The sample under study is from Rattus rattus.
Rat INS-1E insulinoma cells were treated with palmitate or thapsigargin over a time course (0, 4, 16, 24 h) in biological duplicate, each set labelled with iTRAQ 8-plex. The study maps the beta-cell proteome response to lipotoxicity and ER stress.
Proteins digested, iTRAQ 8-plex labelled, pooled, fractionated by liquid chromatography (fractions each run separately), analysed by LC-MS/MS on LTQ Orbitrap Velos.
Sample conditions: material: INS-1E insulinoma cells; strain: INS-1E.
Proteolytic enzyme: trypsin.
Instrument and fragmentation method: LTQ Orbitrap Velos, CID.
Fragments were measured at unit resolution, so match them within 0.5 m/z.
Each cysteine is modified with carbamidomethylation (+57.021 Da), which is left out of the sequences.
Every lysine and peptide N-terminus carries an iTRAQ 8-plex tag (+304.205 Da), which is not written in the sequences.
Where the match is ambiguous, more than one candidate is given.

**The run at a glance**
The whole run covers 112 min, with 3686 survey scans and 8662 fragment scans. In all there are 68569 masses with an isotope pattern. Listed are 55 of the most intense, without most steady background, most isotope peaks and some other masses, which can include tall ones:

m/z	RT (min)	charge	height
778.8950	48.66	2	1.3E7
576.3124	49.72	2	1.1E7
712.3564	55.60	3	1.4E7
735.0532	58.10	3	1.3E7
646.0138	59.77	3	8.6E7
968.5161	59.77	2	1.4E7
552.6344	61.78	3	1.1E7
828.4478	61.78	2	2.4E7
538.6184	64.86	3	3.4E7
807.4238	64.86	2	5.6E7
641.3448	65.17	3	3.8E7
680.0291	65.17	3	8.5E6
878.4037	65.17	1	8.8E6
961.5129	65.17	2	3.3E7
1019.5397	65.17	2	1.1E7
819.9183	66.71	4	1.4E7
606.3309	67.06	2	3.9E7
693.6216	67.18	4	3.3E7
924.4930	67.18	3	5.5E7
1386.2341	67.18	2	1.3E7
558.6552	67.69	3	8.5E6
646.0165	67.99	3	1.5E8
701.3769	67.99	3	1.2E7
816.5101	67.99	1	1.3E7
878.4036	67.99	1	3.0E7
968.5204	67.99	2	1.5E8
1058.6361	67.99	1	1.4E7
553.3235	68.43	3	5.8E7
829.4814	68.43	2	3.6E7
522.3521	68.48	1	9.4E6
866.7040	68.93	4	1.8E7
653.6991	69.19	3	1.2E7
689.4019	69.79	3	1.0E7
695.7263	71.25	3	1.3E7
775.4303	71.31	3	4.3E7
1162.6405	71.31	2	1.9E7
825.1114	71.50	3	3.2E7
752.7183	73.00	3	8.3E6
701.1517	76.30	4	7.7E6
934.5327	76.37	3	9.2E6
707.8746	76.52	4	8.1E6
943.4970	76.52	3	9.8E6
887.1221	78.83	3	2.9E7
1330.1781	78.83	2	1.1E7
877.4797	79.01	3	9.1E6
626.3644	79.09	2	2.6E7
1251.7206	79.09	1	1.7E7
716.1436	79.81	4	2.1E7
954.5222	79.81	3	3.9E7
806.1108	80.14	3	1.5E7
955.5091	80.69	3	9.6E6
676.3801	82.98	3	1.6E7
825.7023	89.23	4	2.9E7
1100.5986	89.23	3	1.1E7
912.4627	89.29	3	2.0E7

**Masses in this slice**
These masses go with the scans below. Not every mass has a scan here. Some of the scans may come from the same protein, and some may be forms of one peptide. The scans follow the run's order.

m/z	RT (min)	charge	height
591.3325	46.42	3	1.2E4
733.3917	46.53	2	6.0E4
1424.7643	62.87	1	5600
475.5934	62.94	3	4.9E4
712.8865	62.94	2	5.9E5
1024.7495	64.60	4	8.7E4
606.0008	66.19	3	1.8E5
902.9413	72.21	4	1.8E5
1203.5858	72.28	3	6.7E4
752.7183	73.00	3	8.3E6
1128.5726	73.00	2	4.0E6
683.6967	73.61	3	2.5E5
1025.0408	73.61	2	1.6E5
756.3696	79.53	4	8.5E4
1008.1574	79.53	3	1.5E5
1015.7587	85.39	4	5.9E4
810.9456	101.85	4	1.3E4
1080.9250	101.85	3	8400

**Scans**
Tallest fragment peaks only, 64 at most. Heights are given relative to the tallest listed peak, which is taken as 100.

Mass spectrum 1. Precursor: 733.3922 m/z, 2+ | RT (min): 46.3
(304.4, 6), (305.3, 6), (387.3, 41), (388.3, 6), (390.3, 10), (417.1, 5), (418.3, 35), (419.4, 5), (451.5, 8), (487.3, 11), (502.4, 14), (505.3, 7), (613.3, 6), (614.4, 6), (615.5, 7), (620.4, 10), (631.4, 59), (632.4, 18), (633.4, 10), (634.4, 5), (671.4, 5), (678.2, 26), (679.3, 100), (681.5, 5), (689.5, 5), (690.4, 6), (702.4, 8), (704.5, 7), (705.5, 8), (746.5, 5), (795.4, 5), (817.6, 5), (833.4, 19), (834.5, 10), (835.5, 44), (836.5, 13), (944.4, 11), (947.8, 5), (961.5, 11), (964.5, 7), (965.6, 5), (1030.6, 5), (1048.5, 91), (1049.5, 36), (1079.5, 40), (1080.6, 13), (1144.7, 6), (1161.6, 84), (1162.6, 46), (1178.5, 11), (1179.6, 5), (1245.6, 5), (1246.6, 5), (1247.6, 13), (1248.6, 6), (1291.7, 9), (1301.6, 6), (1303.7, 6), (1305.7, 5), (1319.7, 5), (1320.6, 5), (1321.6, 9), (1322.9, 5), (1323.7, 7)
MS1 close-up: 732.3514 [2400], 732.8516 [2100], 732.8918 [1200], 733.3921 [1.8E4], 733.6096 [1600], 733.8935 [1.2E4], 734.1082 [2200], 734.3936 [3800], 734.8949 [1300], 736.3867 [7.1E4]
What each peak is:
387.3  y3
502.4  y4
631.4  y5
746.5  y6
833.4  y7
961.5  y8
1048.5  y9
418.3  b1
505.3  b2
633.4  b3
835.5  b5
964.5  b6
1079.5  b7
1178.5  b8
1291.7  b9
613.3  y5-H2O
614.4  y5-NH3
944.4  y8-NH3
1030.6  y9-H2O
487.3  b2-H2O
615.5  b3-H2O
702.4  b4-H2O
817.6  b5-H2O
1161.6  b8-NH3
390.3  a1
388.3  y3 M+1
419.4  b1 M+1
632.4  y5 M+1
634.4  b3 M+1
834.5  y7 M+1
836.5  b5 M+1
965.6  b6 M+1
1049.5  y9 M+1
1080.6  b7 M+1
1162.6  b8-NH3 M+1
1179.6  b8 M+1
Candidate: LSQSDEDVIR
Estimated confidence: high
Protein: WD repeat-containing protein 26 (Wdr26, A0A8L2Q1C0, Rattus norvegicus)

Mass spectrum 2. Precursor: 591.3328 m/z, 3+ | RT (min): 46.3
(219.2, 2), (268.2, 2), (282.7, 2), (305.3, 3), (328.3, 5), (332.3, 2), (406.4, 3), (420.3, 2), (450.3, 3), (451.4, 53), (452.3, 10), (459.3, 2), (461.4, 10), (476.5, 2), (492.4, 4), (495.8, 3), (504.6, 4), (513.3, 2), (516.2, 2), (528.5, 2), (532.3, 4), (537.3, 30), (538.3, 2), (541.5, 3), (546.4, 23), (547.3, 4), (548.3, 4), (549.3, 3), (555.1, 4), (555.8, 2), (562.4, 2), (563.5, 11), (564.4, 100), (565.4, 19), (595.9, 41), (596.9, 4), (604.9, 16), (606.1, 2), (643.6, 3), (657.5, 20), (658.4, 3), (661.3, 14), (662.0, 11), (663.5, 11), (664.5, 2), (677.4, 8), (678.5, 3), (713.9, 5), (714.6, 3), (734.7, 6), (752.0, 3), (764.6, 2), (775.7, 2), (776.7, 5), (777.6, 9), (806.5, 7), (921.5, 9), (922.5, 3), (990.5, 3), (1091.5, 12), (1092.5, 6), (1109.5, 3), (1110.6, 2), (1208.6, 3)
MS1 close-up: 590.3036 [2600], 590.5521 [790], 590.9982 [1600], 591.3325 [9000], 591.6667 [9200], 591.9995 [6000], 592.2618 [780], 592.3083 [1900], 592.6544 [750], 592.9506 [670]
What each peak is:
451.4  y1
564.4  y2
282.7  y2^2
663.5  y3
332.3  y3^2
764.6  y4
548.3  y7^2
406.4  b1
677.4  b4
806.5  b5
921.5  b6
461.4  b6^2
1109.5  b8
1208.6  b9
604.9  b9^2
661.3  b10^2
990.5  b7-H2O
495.8  b7-H2O^2
1091.5  b8-H2O
595.9  b9-H2O^2
546.4  y2-H2O or b8-H2O^2
452.3  y1 M+1
565.4  y2 M+1
664.5  y3 M+1
678.5  b4 M+1
922.5  b6 M+1
1092.5  b8-H2O M+1
1110.6  b8 M+1
Candidate: TGDVEDSTVLK
Estimated confidence: high
Protein: FAS-associated factor 1 (Faf1, A6JYZ8, Rattus norvegicus)

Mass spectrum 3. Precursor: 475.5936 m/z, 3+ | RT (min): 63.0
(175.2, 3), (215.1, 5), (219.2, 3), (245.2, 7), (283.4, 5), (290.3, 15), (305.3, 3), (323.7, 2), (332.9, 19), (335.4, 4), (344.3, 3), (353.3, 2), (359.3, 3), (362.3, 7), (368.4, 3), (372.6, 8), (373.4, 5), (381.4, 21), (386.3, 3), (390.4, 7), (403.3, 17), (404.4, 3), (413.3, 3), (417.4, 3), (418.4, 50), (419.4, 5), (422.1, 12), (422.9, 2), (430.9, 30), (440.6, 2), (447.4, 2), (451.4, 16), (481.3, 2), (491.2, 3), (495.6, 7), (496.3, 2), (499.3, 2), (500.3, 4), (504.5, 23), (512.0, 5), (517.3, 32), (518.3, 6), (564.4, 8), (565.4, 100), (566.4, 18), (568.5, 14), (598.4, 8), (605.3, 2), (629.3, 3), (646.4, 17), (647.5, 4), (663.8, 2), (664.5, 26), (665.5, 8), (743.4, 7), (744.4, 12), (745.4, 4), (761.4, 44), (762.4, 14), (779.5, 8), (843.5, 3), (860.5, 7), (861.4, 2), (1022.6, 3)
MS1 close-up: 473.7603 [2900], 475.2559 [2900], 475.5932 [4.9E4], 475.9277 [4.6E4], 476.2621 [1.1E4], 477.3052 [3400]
What each peak is:
175.2  y1
290.3  y2
403.3  y3
517.3  y4
646.4  y5
761.4  y6
860.5  y7
430.9  y7^2
504.5  y8^2
418.4  b1
565.4  b2
664.5  b3
332.9  b3^2
779.5  b4
1022.6  b6
512.0  b6^2
568.5  b7^2
499.3  y4-H2O
500.3  y4-NH3
629.3  y5-NH3
743.4  y6-H2O
744.4  y6-NH3
843.5  y7-NH3
381.4  y6^2 or b4-H2O^2
404.4  y3 M+1
419.4  b1 M+1
518.3  y4 M+1
566.4  b2 M+1
647.5  y5 M+1
665.5  b3 M+1
745.4  y6-NH3 M+1
762.4  y6 M+1
861.4  y7 M+1
Candidate: LFVDENLDR
Estimated confidence: high
Protein: Nucleolar protein 4 (Nol4, D4A3P4, Rattus norvegicus)

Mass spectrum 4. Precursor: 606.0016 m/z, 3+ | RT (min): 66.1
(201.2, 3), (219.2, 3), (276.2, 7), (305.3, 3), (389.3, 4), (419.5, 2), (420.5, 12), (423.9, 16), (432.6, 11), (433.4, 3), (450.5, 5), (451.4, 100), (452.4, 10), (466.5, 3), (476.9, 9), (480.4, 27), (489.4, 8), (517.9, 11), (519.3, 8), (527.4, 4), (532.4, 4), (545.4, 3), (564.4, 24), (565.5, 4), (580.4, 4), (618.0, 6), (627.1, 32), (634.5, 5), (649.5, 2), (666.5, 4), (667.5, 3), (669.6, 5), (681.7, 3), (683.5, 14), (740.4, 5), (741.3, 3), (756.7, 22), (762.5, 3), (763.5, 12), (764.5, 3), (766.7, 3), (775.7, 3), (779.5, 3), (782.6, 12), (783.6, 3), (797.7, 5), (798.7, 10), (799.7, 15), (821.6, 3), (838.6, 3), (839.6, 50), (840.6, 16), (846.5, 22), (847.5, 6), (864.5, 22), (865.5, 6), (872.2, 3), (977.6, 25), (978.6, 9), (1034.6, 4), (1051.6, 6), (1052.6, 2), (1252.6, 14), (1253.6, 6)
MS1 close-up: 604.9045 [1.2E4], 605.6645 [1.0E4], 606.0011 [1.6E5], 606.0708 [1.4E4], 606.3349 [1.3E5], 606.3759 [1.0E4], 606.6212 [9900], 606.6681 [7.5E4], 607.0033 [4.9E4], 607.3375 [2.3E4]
What each peak is:
451.4  y1
564.4  y2
782.6  y3
839.6  y4
476.9  y5^2
527.4  y6^2
649.5  y8^2
519.3  b2
634.5  b3
763.5  b4
864.5  b5
432.6  b5^2
977.6  b6
489.4  b6^2
1034.6  b7
517.9  b7^2
1252.6  b8
627.1  b8^2
683.5  b9^2
821.6  y4-H2O
846.5  b5-H2O
423.9  b5-H2O^2
480.4  b6-H2O^2
618.0  b8-H2O^2
420.5  y4^2 or b1
452.4  y1 M+1
565.5  y2 M+1
764.5  b4 M+1
783.6  y3 M+1
840.6  y4 M+1
847.5  b5-H2O M+1
865.5  b5 M+1
978.6  b6 M+1
1253.6  b8 M+1
Candidate: DVDETIGW(diox)IK
Estimated confidence: fairly high
Protein: Spectrin alpha chain, non-erythrocytic 1 (Sptan1, P16086, Rattus norvegicus)

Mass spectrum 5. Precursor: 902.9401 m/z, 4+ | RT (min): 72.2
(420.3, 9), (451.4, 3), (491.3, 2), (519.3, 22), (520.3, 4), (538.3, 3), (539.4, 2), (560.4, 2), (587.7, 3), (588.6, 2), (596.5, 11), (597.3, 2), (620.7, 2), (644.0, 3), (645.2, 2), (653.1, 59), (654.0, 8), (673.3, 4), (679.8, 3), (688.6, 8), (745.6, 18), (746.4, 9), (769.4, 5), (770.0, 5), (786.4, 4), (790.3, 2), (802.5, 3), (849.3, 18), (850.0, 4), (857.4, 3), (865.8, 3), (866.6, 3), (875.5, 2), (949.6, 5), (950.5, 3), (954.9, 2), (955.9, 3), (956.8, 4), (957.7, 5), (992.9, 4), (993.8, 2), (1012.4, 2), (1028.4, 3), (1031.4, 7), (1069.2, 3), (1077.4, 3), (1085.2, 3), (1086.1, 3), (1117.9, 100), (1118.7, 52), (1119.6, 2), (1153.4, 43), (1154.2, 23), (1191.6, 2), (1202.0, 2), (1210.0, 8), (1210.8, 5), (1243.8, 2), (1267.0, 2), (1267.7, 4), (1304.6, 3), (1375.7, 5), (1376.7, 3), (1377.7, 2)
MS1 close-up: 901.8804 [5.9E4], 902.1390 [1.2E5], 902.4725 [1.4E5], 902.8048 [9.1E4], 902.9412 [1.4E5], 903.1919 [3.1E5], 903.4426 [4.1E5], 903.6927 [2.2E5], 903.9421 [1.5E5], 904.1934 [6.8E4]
What each peak is:
673.3  y6
849.3  y14^2
1069.2  y18^2
1117.9  y19^2
745.6  y19^3
1153.4  y20^2
420.3  b1
519.3  b2
802.5  b5
949.6  b6
1191.6  b8
596.5  b8^2
1304.6  b9
653.1  b9^2
1375.7  b10
491.3  a2
520.3  b2 M+1
950.5  b6 M+1
1376.7  b10 M+1
Candidate: DVPEGM(ox)QNLAPNDLPLLAM(ox)EYCQGGDLRR
Estimated confidence: high
Protein: Inhibitor of nuclear factor kappa-B kinase subunit beta (Ikbkb, Q9QY78, Rattus norvegicus)

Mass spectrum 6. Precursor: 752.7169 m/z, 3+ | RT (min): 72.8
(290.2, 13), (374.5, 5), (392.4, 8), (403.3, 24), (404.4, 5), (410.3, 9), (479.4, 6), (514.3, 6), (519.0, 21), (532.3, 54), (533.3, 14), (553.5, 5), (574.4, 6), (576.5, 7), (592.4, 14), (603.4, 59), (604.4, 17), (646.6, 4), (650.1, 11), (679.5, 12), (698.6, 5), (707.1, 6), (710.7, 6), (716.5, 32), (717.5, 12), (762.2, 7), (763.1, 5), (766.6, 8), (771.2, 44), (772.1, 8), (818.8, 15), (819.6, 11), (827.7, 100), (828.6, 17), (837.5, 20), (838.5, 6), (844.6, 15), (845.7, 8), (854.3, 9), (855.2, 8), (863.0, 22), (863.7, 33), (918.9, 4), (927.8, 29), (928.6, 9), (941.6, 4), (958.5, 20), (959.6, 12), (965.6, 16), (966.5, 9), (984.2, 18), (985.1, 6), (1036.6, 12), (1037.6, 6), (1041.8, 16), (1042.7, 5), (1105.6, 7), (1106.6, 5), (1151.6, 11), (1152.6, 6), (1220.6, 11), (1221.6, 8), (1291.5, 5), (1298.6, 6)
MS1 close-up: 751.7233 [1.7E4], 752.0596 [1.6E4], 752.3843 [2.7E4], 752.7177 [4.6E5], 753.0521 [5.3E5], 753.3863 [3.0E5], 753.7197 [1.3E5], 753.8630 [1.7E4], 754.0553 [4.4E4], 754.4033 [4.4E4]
What each peak is:
290.2  y2
403.3  y3
532.3  y4
603.4  y5
716.5  y6
844.6  y7
958.5  y8
1105.6  y9
553.5  y9^2
1220.6  y10
646.6  y11^2
392.4  b1
479.4  b2
592.4  b3
679.5  b4
766.6  b5
837.5  b6
965.6  b7
1036.6  b8
519.0  b8^2
1151.6  b9
576.5  b9^2
1298.6  b10
650.1  b10^2
707.1  b11^2
771.2  b12^2
827.7  b13^2
863.0  b14^2
927.8  b15^2
984.2  b16^2
1041.8  b17^2
514.3  y4-H2O
941.6  y8-NH3
574.4  b3-H2O
404.4  y3 M+1
533.3  y4 M+1
604.4  y5 M+1
717.5  y6 M+1
838.5  b6 M+1
845.7  y7 M+1
959.6  y8 M+1
966.5  b7 M+1
1037.6  b8 M+1
1106.6  y9 M+1
1152.6  b9 M+1
1221.6  y10 M+1
Candidate: SSLSSAQADFNQLAELDR
Estimated confidence: high
Protein: Spectrin alpha chain, non-erythrocytic 1 (Sptan1, P16086, Rattus norvegicus)

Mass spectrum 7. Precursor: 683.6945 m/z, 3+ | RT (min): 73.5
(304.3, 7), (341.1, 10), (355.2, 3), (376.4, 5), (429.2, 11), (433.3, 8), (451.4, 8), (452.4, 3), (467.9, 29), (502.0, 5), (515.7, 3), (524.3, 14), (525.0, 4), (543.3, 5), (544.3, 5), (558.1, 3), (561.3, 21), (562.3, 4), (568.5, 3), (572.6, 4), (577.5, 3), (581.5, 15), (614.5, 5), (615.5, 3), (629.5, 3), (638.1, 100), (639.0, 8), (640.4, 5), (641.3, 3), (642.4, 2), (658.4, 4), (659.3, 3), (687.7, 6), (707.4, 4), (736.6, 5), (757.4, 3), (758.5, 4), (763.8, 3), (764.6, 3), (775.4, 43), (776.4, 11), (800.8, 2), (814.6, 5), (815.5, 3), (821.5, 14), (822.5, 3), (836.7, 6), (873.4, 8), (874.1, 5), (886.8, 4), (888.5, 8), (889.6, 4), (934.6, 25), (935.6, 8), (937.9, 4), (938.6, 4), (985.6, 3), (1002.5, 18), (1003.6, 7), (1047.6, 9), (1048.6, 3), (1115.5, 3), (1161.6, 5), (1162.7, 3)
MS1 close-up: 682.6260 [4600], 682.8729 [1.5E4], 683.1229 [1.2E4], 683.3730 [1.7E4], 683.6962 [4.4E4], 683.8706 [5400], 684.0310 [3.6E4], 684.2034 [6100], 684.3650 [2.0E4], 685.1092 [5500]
What each peak is:
304.3  y2
433.3  y3
561.3  y4
775.4  y6
888.5  y7
1002.5  y8
502.0  y8^2
376.4  b1
707.4  b4
821.5  b5
934.6  b6
467.9  b6^2
1047.6  b7
524.3  b7^2
1161.6  b8
581.5  b8^2
638.1  b9^2
873.4  b13^2
543.3  y4-H2O
757.4  y6-H2O
562.3  y4 M+1
776.4  y6 M+1
822.5  b5 M+1
889.6  y7 M+1
935.6  b6 M+1
1003.6  y8 M+1
1048.6  b7 M+1
1162.7  b8 M+1
Candidate: ATTENLLNLVDQEER
Estimated confidence: high
Protein: TGF-beta activated kinase 1 (MAP3K7) binding protein 3 (Tab3, A0A8I6ABN5, Rattus norvegicus)

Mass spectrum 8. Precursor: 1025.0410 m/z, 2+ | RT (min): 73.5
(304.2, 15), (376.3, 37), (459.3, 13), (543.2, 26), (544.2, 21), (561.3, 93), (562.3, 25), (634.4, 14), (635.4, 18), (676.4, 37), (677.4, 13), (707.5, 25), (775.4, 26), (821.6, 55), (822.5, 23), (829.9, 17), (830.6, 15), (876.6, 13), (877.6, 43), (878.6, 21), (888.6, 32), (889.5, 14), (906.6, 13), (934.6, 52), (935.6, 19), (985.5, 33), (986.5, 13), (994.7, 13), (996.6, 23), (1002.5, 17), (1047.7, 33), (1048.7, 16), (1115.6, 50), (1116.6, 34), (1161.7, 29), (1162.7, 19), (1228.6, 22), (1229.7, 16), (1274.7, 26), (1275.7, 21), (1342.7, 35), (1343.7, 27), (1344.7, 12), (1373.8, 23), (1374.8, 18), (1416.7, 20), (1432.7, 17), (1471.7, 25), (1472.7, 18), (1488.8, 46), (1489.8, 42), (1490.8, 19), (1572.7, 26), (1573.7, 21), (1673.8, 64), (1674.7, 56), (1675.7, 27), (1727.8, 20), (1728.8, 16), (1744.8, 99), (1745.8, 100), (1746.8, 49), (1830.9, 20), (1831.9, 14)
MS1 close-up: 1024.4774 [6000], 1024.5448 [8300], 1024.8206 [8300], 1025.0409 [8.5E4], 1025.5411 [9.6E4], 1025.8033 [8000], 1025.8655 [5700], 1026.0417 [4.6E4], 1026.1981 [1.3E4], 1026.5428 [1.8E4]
The same neutral mass as scan 7, at another charge and at about the same time. Recurring here: that scan's b6, b7, b8, y2, y4, y6, y7 and y8.
What each peak is:
304.2  y2
561.3  y4
676.4  y5
775.4  y6
888.6  y7
1002.5  y8
1115.6  y9
1228.6  y10
1342.7  y11
1471.7  y12
1572.7  y13
1673.8  y14
376.3  b1
707.5  b4
821.6  b5
934.6  b6
1047.7  b7
1161.7  b8
1274.7  b9
1373.8  b10
1488.8  b11
543.2  y4-H2O
459.3  b2-H2O
906.6  a6
562.3  y4 M+1
677.4  y5 M+1
822.5  b5 M+1
889.5  y7 M+1
935.6  b6 M+1
1048.7  b7 M+1
1116.6  y9 M+1
1162.7  b8 M+1
1229.7  y10 M+1
1275.7  b9 M+1
1343.7  y11 M+1
1374.8  b10 M+1
1472.7  y12 M+1
1489.8  b11 M+1
1573.7  y13 M+1
1674.7  y14 M+1
Candidate: ATTENLLNLVDQEER
Estimated confidence: high
Protein: TGF-beta activated kinase 1 (MAP3K7) binding protein 3 (Tab3, A0A8I6ABN5, Rattus norvegicus)

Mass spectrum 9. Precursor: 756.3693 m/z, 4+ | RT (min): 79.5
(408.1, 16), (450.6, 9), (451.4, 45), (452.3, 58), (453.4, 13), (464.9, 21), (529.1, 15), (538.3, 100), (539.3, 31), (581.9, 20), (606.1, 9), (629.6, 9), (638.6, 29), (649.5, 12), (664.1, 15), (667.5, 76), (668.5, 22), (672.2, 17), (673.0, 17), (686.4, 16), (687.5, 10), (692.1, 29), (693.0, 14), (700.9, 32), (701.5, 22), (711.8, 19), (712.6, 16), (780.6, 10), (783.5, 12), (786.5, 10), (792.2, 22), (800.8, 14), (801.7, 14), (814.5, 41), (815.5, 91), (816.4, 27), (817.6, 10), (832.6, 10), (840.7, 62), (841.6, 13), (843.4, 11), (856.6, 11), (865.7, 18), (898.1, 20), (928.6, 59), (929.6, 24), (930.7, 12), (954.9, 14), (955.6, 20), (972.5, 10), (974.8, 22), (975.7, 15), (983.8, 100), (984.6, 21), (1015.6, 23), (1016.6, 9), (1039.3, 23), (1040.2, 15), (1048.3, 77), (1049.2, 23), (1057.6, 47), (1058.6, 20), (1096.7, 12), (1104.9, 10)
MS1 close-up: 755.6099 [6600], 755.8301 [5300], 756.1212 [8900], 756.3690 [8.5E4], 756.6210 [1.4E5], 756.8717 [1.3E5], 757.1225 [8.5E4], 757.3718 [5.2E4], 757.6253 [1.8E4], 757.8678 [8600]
What each peak is:
451.4  y1
538.3  y2
667.5  y3
814.5  y4
1015.6  y6
581.9  y7^2
840.7  y12^2
898.1  y13^2
954.9  y14^2
983.8  y15^2
452.3  b1
686.4  b3
815.5  b4
1057.6  b6
700.9  b10^2
464.9  y5^2 or b5^2
928.6  y5 or b5
1048.3  y16^2 or b16^2
1104.9  y17^2 or b17^2
453.4  b1 M+1
668.5  y3 M+1
816.4  b4 M+1
1016.6  y6 M+1
1058.6  b6 M+1
Candidate: FSM(ox)ELEGNDGLSFIM(ox)SNFESK
Estimated confidence: high
Protein: Rho GTPase-activating protein 35 (Arhgap35, P81128, Rattus norvegicus)

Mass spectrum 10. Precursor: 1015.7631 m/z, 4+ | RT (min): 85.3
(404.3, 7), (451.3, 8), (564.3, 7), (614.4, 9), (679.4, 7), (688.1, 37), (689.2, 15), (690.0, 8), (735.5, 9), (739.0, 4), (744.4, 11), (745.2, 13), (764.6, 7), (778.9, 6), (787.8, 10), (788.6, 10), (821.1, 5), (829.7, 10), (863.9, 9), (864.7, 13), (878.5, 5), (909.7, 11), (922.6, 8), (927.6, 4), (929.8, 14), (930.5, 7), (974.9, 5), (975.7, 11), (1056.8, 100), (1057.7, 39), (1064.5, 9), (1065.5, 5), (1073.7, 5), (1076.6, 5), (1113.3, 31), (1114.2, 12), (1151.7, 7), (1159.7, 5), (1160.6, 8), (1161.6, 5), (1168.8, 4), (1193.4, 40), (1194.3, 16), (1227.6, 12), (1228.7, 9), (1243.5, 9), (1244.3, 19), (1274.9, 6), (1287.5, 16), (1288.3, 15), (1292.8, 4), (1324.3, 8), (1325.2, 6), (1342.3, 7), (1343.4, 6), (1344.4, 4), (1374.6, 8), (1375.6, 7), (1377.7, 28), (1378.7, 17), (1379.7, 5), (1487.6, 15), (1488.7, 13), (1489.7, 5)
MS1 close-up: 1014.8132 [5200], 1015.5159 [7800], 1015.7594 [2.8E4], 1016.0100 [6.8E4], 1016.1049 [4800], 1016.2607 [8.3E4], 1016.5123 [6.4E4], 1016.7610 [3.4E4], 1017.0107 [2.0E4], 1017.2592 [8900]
What each peak is:
451.3  y1
679.4  y3
922.6  y5
1377.7  y10
739.0  y11^2
1056.8  y16^2
1113.3  y17^2
1287.5  y20^2
764.6  b4
878.5  b5
1064.5  b7
1227.6  b8
614.4  b8^2
1374.6  b9
688.1  b9^2
1487.6  b10
744.4  b10^2
1292.8  b19^2
1342.3  b20^2
1160.6  b17-H2O^2
1193.4  y18^2 or y8
1243.5  y19^2 or b18^2
1065.5  b7 M+1
1228.7  b8 M+1
1375.6  b9 M+1
1378.7  y10 M+1
1488.7  b10 M+1
Candidate: VCSINEGYM(ox)ISTCLPEYFVVPSSLADQDLK
Estimated confidence: high
Protein: Myotubularin related protein 10 (Mtmr10, G3V810, Rattus norvegicus)

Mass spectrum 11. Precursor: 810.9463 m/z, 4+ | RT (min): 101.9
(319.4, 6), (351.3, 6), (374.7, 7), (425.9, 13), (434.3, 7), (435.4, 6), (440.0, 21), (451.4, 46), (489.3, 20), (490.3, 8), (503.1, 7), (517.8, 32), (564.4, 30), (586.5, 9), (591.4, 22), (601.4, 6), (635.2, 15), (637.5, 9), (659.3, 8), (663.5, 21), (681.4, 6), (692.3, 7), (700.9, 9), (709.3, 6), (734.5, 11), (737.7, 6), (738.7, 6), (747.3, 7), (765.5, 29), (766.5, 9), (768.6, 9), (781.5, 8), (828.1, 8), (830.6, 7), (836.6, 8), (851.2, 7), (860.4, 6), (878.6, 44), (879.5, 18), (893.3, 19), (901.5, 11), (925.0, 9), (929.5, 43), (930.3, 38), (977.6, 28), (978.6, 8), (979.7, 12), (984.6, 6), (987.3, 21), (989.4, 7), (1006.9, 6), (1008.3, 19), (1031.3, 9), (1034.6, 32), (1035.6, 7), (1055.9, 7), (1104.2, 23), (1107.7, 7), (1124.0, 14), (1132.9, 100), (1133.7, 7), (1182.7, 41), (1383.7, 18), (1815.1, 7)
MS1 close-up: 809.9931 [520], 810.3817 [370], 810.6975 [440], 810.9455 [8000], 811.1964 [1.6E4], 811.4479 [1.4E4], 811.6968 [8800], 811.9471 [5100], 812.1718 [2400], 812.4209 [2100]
What each peak is:
451.4  y1
564.4  y2
663.5  y3
734.5  y4
929.5  y15^2
987.3  y16^2
1104.2  y18^2
637.5  b3
319.4  b3^2
765.5  b4
878.6  b5
440.0  b5^2
977.6  b6
489.3  b6^2
1034.6  b7
517.8  b7^2
591.4  b8^2
1383.7  b10
1132.9  y8 or y19^2
766.5  b4 M+1
879.5  b5 M+1
978.6  b6 M+1
1035.6  b7 M+1
Candidate: NAM(ox)QIVGFSDPEAESVLEVVAAVLK
Estimated confidence: high
Protein: Unconventional myosin-Ib (Myo1b, Q05096, Rattus norvegicus)

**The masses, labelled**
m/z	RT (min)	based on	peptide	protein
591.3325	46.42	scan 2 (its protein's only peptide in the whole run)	TGDVEDSTVLK	Faf1 (rests on one peptide)
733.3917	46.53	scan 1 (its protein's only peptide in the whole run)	LSQSDEDVIR	Wdr26 (rests on one peptide)
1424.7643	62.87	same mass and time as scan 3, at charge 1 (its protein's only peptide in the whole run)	LFVDENLDR	Nol4 (rests on one peptide)
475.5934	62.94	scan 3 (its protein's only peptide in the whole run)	LFVDENLDR	Nol4 (rests on one peptide)
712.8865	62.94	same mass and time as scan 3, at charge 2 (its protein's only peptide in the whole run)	LFVDENLDR	Nol4 (rests on one peptide)
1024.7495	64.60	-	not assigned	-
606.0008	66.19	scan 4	DVDETIGW(diox)IK	Sptan1
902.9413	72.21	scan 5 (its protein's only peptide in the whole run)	DVPEGM(ox)QNLAPNDLPLLAM(ox)EYCQGGDLRR	Ikbkb (rests on one peptide)
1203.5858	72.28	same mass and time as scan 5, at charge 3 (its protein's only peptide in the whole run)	DVPEGM(ox)QNLAPNDLPLLAM(ox)EYCQGGDLRR	Ikbkb (rests on one peptide)
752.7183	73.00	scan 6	SSLSSAQADFNQLAELDR	Sptan1
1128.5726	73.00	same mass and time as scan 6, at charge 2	SSLSSAQADFNQLAELDR	Sptan1
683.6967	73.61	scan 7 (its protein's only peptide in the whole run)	ATTENLLNLVDQEER	Tab3 (rests on one peptide)
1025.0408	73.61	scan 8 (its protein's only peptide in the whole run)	ATTENLLNLVDQEER	Tab3 (rests on one peptide)
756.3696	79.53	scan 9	FSM(ox)ELEGNDGLSFIM(ox)SNFESK	Arhgap35
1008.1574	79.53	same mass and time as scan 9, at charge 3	FSM(ox)ELEGNDGLSFIM(ox)SNFESK	Arhgap35
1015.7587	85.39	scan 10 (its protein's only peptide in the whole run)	VCSINEGYM(ox)ISTCLPEYFVVPSSLADQDLK	Mtmr10 (rests on one peptide)
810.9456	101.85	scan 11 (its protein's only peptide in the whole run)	NAM(ox)QIVGFSDPEAESVLEVVAAVLK	Myo1b (rests on one peptide)
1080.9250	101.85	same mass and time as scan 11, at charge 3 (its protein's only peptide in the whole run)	NAM(ox)QIVGFSDPEAESVLEVVAAVLK	Myo1b (rests on one peptide)

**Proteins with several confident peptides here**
- Scans 4 and 6: 2 peptides of Spectrin alpha chain, non-erythrocytic 1 (Sptan1, P16086, Rattus norvegicus). These scans cover residues 263-272 and 2138-2155 of its 2472 residues.